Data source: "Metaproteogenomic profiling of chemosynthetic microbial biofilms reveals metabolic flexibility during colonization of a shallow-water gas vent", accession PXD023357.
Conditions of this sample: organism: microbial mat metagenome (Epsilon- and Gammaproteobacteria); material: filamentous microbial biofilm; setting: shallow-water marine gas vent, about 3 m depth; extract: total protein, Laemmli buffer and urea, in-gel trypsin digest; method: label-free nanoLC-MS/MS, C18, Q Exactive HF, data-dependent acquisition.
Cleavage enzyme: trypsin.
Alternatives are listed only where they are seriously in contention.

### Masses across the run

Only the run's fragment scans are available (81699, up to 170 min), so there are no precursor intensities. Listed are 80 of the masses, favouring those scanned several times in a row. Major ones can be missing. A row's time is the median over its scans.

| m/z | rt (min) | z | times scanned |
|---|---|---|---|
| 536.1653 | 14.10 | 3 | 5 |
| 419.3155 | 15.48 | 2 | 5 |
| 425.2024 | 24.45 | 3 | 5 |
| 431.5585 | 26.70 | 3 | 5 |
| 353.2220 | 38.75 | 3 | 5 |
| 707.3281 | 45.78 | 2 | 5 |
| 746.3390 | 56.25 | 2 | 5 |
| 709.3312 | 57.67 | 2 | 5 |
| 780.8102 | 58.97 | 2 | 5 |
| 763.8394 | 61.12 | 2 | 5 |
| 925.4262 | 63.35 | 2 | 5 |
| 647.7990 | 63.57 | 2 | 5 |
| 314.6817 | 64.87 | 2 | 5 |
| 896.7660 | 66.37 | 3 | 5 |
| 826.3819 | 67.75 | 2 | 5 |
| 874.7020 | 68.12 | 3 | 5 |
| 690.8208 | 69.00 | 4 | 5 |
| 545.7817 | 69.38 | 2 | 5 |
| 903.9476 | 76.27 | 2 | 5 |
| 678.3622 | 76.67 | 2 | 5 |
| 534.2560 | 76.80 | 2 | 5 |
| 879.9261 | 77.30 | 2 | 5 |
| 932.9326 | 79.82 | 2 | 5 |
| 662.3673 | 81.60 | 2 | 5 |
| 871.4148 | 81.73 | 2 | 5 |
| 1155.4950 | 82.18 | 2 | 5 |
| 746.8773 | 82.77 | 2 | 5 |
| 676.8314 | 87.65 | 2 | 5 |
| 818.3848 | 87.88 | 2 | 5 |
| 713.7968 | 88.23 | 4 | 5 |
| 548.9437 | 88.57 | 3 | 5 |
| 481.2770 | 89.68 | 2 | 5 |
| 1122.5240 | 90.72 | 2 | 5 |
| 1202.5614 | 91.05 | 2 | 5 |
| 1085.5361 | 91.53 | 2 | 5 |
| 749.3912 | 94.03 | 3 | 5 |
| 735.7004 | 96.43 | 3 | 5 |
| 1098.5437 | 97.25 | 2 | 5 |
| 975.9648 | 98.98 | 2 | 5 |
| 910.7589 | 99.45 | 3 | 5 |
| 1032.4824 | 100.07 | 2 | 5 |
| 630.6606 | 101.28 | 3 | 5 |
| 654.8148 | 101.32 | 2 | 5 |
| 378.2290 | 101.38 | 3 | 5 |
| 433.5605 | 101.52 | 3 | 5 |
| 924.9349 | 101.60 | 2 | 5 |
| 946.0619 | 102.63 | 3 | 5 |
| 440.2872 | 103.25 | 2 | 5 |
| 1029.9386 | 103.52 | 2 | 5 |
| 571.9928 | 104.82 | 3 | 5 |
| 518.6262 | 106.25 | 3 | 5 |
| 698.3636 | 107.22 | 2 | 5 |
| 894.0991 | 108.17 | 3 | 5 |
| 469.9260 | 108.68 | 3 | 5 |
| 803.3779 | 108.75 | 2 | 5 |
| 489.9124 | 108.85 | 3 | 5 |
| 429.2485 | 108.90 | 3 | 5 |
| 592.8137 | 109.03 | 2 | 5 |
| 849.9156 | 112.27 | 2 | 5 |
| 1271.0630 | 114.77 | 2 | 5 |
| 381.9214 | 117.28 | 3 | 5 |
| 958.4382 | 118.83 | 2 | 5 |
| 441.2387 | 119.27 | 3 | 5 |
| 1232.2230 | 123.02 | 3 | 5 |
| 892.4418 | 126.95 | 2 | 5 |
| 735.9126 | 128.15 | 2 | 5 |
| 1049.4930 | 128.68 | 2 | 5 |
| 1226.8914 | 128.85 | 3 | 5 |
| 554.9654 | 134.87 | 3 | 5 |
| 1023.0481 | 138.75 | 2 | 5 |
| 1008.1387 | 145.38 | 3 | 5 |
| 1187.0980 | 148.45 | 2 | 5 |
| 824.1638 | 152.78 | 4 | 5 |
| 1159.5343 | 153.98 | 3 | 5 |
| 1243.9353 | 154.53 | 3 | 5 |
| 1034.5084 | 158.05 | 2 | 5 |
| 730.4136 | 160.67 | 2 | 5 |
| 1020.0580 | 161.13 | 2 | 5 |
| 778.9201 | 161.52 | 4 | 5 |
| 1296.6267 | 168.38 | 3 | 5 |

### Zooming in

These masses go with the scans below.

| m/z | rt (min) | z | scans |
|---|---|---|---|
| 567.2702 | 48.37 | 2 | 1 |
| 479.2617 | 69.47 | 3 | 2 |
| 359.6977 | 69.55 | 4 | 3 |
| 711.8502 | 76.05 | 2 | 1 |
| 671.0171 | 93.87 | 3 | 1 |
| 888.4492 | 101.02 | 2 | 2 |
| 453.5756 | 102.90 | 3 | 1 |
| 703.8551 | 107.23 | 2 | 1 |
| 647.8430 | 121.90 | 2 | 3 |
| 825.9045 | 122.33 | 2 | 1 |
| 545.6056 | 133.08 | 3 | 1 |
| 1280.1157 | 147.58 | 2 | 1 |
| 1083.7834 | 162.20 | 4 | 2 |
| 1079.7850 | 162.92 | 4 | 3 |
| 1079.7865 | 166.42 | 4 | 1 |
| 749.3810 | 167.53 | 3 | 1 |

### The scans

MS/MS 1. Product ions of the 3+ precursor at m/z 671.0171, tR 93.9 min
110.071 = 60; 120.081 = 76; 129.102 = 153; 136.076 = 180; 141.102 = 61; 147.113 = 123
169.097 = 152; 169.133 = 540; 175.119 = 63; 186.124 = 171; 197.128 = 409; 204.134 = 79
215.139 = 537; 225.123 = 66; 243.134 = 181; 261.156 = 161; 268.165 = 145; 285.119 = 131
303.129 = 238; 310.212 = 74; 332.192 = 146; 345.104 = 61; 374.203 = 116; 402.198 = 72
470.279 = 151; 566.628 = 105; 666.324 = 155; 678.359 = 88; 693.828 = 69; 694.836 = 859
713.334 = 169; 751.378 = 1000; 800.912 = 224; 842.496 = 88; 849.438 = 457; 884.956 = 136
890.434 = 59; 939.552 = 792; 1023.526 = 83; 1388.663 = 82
Best match: EIAPVLGGGGGGRPDFAQAGGK
Certainty: 99%
Runners-up: -
What each peak is:
y1 147.11
y2 204.13
y3 261.16
y4 332.19
y7 678.36
y9 890.43
y15²⁺ 666.32
y16 1388.66
y16²⁺ 694.84
y17²⁺ 751.38
y18²⁺ 800.91
y19²⁺ 849.44
y19³⁺ 566.63
y20²⁺ 884.96
b2 243.13
y1-H2O 129.10
y2-H2O 186.12
b2-H2O 225.12
a2 215.14
AP-CO internal 141.10
AP internal 169.10
PV-CO internal 169.13
PV internal 197.13
APV internal 268.17
PVL internal 310.21
imm. F 120.08

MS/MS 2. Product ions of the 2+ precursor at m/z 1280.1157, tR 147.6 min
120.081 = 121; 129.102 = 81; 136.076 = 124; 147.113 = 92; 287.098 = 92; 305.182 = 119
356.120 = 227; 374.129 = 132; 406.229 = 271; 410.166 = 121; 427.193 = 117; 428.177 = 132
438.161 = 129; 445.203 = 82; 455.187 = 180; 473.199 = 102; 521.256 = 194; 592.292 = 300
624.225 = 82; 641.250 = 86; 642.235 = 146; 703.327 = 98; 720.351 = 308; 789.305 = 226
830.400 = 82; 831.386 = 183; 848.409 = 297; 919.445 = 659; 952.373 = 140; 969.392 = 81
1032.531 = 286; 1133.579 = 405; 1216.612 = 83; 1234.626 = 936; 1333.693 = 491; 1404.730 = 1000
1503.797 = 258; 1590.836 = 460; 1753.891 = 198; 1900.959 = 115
Best match: GDNSVGEFYSVAVTTLAQQADTGTK
Certainty: 99%
Runners-up: -
What each peak is:
y1 147.11
y3 305.18
y4 406.23
y5 521.26
y6 592.29
y7 720.35
y8 848.41
y9 919.45
y10 1032.53
y11 1133.58
y12 1234.63
y13 1333.69
y14 1404.73
y15 1503.80
y16 1590.84
y17 1753.89
y18 1900.96
b3 287.10
b4 374.13
b5 473.20
b9 969.39
y1-H2O 129.10
y7-NH3 703.33
y8-H2O 830.40
y8-NH3 831.39
y12-H2O 1216.61
b4-H2O 356.12
b5-H2O 455.19
b7-H2O 641.25
b7-NH3 642.24
b8-NH3 789.31
b9-NH3 952.37
a5 445.20
imm. F 120.08
imm. Y 136.08

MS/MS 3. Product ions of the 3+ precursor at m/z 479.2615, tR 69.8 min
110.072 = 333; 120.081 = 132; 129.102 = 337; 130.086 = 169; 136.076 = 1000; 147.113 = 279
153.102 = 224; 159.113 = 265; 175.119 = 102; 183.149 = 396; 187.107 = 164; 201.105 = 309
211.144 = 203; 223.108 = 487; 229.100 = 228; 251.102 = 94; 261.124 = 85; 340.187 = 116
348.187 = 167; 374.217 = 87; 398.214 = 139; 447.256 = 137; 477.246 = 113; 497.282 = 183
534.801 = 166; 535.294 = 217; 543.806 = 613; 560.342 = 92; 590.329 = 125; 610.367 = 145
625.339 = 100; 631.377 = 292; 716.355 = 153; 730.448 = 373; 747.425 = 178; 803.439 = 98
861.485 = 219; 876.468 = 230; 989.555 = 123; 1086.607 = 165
Best match: VSYPIEHIVNHK
Certainty: 99%
Runners-up: -
What each peak is:
y1 147.11
y3 398.21
y4 497.28
y5 610.37
y6 747.43
y6²⁺ 374.22
y7 876.47
y8 989.56
y9 1086.61
y9²⁺ 543.81
y10²⁺ 625.34
b2 187.11
y1-H2O 129.10
y1-NH3 130.09
y9-H2O²⁺ 534.80
y9-NH3²⁺ 535.29
a2 159.11
PI-CO internal 183.15
PI internal 211.14
SY-CO internal 223.11
SY internal 251.10
YP internal 261.12
PIE internal 340.19
PIEH internal 477.25
PIEHI internal 590.33
imm. H 110.07
imm. Y 136.08

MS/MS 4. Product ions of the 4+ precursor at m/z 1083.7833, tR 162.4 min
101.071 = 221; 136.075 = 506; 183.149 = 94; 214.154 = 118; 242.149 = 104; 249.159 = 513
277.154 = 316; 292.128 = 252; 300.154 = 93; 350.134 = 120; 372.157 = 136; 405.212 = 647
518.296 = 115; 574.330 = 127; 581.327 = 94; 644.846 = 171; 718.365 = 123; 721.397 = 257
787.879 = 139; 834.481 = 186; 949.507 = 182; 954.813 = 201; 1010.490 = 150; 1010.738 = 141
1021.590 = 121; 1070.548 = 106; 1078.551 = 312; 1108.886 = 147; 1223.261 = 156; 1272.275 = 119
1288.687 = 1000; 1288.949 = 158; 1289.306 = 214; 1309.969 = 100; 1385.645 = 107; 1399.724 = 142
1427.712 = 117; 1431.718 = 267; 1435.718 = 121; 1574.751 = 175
Best match: IYELM[Oxidation]NAVDEYIPEPVRETDKDFLM[Oxidation]PIEDIFTIQGR
Certainty: 90%
Runners-up: -
What each peak is:
y5 574.33
y6 721.40
y7 834.48
y8 949.51
y9 1078.55
y11 1288.69
y11²⁺ 644.85
y12 1435.72
y12²⁺ 718.37
y24²⁺ 1431.72
y24³⁺ 954.81
b2 277.15
y24-CH4SO²⁺ 1399.72
a2 249.16
IQ-CO internal 214.15
IQ internal 242.15
imm. Q 101.07
imm. Y 136.08

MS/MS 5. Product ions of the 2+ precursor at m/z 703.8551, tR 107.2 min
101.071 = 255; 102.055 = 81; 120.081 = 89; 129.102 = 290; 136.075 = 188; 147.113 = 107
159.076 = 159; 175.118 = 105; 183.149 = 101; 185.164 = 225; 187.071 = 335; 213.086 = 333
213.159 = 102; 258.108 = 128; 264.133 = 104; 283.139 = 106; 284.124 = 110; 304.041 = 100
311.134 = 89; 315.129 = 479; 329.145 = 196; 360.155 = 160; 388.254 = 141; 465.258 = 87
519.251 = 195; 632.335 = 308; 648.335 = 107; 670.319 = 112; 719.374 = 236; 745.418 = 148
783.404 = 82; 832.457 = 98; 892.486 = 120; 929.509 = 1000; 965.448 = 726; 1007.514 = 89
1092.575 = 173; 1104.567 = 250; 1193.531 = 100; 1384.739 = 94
Best match: GEQYPIAMEGALK
Certainty: 99%
Runners-up: -
What each peak is:
y1 147.11
y4 388.25
y6 648.34
y7 719.37
y8 832.46
y9 929.51
y9²⁺ 465.26
y10 1092.58
b2 187.07
b3 315.13
y1-H2O 129.10
b6-H2O 670.32
a2 159.08
EQ internal 258.11
imm. Q 101.07
imm. E 102.06
imm. Y 136.08

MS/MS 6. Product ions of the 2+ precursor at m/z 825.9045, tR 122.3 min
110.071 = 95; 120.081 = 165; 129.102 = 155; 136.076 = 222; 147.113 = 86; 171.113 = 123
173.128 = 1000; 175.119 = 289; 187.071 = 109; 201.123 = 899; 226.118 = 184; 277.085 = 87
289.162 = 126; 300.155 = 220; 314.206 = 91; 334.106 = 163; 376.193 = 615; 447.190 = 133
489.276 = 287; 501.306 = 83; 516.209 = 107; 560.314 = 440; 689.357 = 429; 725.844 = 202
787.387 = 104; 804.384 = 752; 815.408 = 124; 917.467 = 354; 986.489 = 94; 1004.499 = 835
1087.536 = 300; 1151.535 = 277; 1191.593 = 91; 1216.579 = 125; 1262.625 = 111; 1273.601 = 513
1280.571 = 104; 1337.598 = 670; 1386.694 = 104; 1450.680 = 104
Best match: SILGEM[Oxidation]SLDEALSNR
Certainty: 99%
Runners-up: -
What each peak is:
y1 175.12
y2 289.16
y3 376.19
y4 489.28
y5 560.31
y6 689.36
y7 804.38
y8 917.47
y9 1004.50
y10 1151.54
y11 1280.57
y12 1337.60
y13 1450.68
y13²⁺ 725.84
b2 201.12
b3 314.21
y9-H2O 986.49
y10-CH4SO 1087.54
y11-CH4SO 1216.58
y12-CH4SO 1273.60
a2 173.13
LG internal 171.11
GE internal 187.07
EM[Oxidation] internal 277.09
LGE internal 300.16
GEM[Oxidation] internal 334.11
LGEM[Oxidation] internal 447.19

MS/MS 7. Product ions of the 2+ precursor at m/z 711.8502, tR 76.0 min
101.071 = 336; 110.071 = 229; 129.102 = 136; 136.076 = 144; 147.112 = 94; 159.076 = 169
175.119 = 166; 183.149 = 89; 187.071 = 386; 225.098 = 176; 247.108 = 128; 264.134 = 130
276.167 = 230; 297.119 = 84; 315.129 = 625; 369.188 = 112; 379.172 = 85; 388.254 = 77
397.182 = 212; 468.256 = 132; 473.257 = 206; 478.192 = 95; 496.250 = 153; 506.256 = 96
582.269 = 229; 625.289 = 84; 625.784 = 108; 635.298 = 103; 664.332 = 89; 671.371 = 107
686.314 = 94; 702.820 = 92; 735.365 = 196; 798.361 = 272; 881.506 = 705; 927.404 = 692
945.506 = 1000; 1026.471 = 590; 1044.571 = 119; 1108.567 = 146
Relative to scan 5, this peptide measures about 15.99 Da heavier. Recurring here: scan 5's b2, b3, y1 and y4. Shifted by that mass, divided by the ion's charge: scan 5's y6 to 664.33, y7 to 735.37, y9 to 945.51, y9²⁺ to 473.26, y10 to 1108.57.
Best match: GEQYPIAM[Oxidation]EGALK
Certainty: 99%
Runners-up: -
What each peak is:
y1 147.11
y4 388.25
y6 664.33
y7 735.37
y9 945.51
y9²⁺ 473.26
y10 1108.57
b2 187.07
b3 315.13
b4 478.19
y1-H2O 129.10
y7-CH4SO 671.37
y9-CH4SO 881.51
y10-CH4SO 1044.57
b3-H2O 297.12
a2 159.08
imm. Q 101.07
imm. Y 136.08

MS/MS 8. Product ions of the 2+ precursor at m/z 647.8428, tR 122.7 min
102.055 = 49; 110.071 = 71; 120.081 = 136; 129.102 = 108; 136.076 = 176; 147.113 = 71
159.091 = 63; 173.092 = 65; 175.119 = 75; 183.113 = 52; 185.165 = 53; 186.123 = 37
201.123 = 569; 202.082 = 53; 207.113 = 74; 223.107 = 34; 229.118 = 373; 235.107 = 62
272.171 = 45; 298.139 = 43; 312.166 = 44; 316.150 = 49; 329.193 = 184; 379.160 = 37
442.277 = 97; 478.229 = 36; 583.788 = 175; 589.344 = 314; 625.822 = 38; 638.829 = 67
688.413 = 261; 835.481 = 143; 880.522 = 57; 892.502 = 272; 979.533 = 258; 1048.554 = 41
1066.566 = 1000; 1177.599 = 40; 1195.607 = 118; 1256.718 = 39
Best match: VESSGFVFIGPR
Certainty: 99%
Runners-up: -
What each peak is:
y1 175.12
y2 272.17
y3 329.19
y4 442.28
y5 589.34
y6 688.41
y7 835.48
y8 892.50
y9 979.53
y10 1066.57
y11 1195.61
b2 229.12
b3 316.15
y3-NH3 312.17
y10-H2O 1048.55
y11-H2O 1177.60
b3-H2O 298.14
a2 201.12
SSGF internal 379.16
imm. E 102.06
imm. F 120.08

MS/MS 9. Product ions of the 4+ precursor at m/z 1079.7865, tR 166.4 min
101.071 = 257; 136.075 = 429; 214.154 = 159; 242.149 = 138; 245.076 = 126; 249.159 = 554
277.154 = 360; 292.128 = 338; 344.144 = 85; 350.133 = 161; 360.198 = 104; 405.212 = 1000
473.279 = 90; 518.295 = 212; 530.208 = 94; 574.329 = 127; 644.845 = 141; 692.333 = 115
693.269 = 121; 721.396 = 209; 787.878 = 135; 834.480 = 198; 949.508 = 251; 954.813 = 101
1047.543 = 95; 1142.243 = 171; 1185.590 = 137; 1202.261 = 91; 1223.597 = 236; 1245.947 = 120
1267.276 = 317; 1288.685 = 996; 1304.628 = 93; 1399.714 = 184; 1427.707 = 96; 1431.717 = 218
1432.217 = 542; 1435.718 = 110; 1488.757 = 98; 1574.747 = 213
Against scan 4, this peptide measures about 15.99 Da lighter. Recurring here: scan 4's y6, y7, y8, y11, y11²⁺, y12, y24²⁺ and y24³⁺.
Best match: IYELMNAVDEYIPEPVRETDKDFLM[Oxidation]PIEDIFTIQGR
Certainty: 90%
Runners-up: -
What each peak is:
y3 360.20
y4 473.28
y5 574.33
y6 721.40
y7 834.48
y8 949.51
y11 1288.69
y11²⁺ 644.85
y12 1435.72
y24²⁺ 1431.72
y24³⁺ 954.81
b2 277.15
y24-CH4SO²⁺ 1399.71
a2 249.16
IQ-CO internal 214.15
IQ internal 242.15
DE internal 245.08
VDE internal 344.14
imm. Q 101.07
imm. Y 136.08
y24²⁺ 13C 1432.22

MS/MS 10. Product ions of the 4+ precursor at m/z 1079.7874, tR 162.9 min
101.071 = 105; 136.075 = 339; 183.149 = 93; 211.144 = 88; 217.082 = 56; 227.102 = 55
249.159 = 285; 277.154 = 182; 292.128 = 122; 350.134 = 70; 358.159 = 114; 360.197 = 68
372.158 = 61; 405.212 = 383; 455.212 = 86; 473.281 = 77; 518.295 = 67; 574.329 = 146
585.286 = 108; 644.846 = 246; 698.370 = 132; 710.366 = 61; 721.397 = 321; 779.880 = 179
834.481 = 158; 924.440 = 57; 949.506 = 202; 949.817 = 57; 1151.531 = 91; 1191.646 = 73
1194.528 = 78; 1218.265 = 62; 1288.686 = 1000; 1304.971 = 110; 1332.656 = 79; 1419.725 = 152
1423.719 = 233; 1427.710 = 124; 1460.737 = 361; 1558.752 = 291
Same precursor as scan 9, but 4 min earlier. A modification may sit on another residue here, which would move the fragments between the two sites. Shared peaks include that scan's y3, y4, y5, y6, y7, y8, y11 and y11²⁺.
Best match: IYELM[Oxidation]NAVDEYIPEPVRETDKDFLMPIEDIFTIQGR
Certainty: 90%
Runners-up: -
What each peak is:
y3 360.20
y4 473.28
y5 574.33
y6 721.40
y7 834.48
y8 949.51
y11 1288.69
y11²⁺ 644.85
y12 1419.73
y12²⁺ 710.37
y24²⁺ 1423.72
b2 277.15
b10 1194.53
a2 249.16
IP-CO internal 183.15
IP internal 211.14
TD internal 217.08
PE internal 227.10
IED internal 358.16
PIED internal 455.21
imm. Q 101.07
imm. Y 136.08

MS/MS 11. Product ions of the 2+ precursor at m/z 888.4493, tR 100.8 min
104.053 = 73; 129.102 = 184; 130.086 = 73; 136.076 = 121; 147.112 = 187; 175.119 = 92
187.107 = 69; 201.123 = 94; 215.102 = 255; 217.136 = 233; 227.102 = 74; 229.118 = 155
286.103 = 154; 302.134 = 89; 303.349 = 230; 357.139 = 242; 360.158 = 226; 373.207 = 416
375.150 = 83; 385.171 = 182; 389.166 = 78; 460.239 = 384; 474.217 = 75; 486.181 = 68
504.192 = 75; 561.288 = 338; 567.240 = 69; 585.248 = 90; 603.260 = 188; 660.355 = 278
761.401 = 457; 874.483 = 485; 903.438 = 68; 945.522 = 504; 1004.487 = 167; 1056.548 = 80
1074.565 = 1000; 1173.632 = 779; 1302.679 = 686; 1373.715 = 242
Best match: no peptide assigned

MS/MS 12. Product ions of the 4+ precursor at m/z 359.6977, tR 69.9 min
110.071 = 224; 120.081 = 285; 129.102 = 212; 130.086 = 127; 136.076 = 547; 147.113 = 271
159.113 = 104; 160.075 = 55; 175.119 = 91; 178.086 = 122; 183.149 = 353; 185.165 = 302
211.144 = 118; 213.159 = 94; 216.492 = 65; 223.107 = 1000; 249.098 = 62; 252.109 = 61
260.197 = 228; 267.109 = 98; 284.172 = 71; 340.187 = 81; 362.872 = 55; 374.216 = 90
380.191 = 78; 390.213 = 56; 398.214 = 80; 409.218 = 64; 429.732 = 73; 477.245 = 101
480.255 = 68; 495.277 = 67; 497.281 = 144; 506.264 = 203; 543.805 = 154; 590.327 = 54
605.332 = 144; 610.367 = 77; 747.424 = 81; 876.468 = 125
Same neutral mass as scan 3, in a different charge state and at about the same time. Recurring here: that scan's y1, y3, y4, y5, y6, y6²⁺, y7 and y9²⁺.
Best match: VSYPIEHIVNHK
Certainty: 99%
Runners-up: -
What each peak is:
y1 147.11
y2 284.17
y3 398.21
y4 497.28
y5 610.37
y6 747.42
y6²⁺ 374.22
y7 876.47
y8²⁺ 495.28
y9²⁺ 543.81
y9³⁺ 362.87
y1-H2O 129.10
y1-NH3 130.09
y4-NH3 480.26
y7-H2O²⁺ 429.73
a2 159.11
PIE internal 340.19
IEH internal 380.19
PIEH internal 477.25
PIEHI internal 590.33
imm. H 110.07
imm. Y 136.08

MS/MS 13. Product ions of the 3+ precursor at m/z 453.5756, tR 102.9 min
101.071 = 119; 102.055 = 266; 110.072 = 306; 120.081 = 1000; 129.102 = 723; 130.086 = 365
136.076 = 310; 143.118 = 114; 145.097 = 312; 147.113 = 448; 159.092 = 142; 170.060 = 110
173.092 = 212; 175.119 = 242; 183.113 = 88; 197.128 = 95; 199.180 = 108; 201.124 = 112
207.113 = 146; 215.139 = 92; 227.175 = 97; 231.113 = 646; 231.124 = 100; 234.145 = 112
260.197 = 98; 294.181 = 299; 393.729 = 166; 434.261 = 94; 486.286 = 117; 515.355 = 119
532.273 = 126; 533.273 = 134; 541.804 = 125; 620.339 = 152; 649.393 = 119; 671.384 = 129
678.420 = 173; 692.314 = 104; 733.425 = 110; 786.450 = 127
Best match: [Gln->pyro-Glu]-QFEGKHELLFK
Certainty: 99%
Runners-up: -
What each peak is:
y1 147.11
y2 294.18
y5 649.39
y6 786.45
y6²⁺ 393.73
y8²⁺ 486.29
b9²⁺ 533.27
y1-H2O 129.10
y1-NH3 130.09
y9-H2O²⁺ 541.80
b6-H2O 692.31
a2 231.11
LL-CO internal 199.18
LL internal 227.18
imm. Q 101.07
imm. E 102.06
imm. H 110.07
imm. F 120.08

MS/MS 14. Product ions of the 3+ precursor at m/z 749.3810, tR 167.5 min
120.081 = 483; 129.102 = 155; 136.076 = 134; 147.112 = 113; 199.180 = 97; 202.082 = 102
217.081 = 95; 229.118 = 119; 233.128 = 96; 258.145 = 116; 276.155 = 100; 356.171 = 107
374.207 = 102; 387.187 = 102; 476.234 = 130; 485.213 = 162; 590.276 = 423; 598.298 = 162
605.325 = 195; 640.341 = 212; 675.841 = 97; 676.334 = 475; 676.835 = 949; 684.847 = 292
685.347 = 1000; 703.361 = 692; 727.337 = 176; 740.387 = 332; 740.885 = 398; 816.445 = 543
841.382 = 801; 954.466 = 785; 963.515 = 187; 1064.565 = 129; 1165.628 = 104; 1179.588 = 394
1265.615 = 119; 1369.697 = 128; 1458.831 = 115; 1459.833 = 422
Best match: FAHEIENIIDTFLINAEEK
Certainty: 99%
Runners-up: -
What each peak is:
y1 147.11
y2 276.16
y4 476.23
y5 590.28
y6 703.36
y7 816.45
y8 963.52
y9 1064.57
y10 1179.59
b3 356.17
b4 485.21
b5 598.30
b6 727.34
b7 841.38
b8 954.47
y1-H2O 129.10
y2-H2O 258.15
y3-H2O 387.19
y6-H2O 685.35
b11-H2O 1265.62
DT internal 217.08
ID internal 229.12
imm. F 120.08

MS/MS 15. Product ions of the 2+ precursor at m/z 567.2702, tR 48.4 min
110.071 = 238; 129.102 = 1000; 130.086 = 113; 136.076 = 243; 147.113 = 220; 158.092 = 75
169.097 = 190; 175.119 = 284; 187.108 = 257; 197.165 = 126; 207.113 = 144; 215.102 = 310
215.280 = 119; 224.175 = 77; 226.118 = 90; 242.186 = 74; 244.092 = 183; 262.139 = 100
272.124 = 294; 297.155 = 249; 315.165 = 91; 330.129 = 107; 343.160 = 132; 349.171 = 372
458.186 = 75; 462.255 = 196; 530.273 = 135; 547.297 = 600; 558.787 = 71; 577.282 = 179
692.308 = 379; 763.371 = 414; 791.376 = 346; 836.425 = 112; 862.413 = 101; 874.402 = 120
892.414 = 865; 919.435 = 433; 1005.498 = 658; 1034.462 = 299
Best match: VDGAVDDISDK
Certainty: 99%
Runners-up: -
What each peak is:
y1 147.11
y2 262.14
y3 349.17
y4 462.26
y5 577.28
y6 692.31
y7 791.38
y8 862.41
y9 919.44
y10 1034.46
b2 215.10
b3 272.12
b4 343.16
y1-H2O 129.10
y1-NH3 130.09
a2 187.11
a4 315.17
DGA internal 244.09
VDD internal 330.13

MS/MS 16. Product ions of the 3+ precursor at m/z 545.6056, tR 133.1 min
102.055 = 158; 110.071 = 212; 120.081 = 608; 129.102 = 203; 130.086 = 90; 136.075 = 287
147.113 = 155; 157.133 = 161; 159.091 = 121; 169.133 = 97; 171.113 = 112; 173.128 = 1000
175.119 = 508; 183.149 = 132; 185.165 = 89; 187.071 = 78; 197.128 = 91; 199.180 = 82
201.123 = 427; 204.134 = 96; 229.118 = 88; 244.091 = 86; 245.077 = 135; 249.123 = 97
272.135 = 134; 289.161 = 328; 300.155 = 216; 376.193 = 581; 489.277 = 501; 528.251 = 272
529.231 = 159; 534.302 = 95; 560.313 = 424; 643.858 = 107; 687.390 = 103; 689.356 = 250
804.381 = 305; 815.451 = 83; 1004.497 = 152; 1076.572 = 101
Relative to scan 6, this peptide measures about 16.00 Da lighter. The peaks in common include scan 6's y1, y2, y3, y4, y5, y6, y7 and y9.
Best match: SILGEMSLDEALSNR
Certainty: 99%
Runners-up: -
What each peak is:
y1 175.12
y2 289.16
y3 376.19
y4 489.28
y5 560.31
y6 689.36
y7 804.38
y9 1004.50
b2 201.12
y2-NH3 272.14
a2 173.13
LG internal 171.11
GE internal 187.07
LD internal 229.12
DE internal 245.08
LGE internal 300.16
imm. E 102.06

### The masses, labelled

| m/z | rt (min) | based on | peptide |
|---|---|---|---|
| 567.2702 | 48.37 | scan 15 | VDGAVDDISDK |
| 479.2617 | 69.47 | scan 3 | VSYPIEHIVNHK |
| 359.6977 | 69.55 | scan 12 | VSYPIEHIVNHK |
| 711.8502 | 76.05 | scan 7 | GEQYPIAM[Oxidation]EGALK |
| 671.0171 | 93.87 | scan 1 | EIAPVLGGGGGGRPDFAQAGGK |
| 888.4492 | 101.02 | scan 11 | unknown |
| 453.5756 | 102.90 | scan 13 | [Gln->pyro-Glu]-QFEGKHELLFK |
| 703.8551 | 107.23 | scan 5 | GEQYPIAMEGALK |
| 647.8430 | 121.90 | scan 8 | VESSGFVFIGPR |
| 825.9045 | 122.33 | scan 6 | SILGEM[Oxidation]SLDEALSNR |
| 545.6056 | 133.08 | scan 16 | SILGEMSLDEALSNR |
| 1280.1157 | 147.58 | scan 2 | GDNSVGEFYSVAVTTLAQQADTGTK |
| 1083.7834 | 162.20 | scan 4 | IYELM[Oxidation]NAVDEYIPEPVRETDKDFLM[Oxidation]PIEDIFTIQGR |
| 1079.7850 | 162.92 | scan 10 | IYELM[Oxidation]NAVDEYIPEPVRETDKDFLMPIEDIFTIQGR |
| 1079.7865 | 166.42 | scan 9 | IYELMNAVDEYIPEPVRETDKDFLM[Oxidation]PIEDIFTIQGR |
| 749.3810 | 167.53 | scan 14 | FAHEIENIIDTFLINAEEK |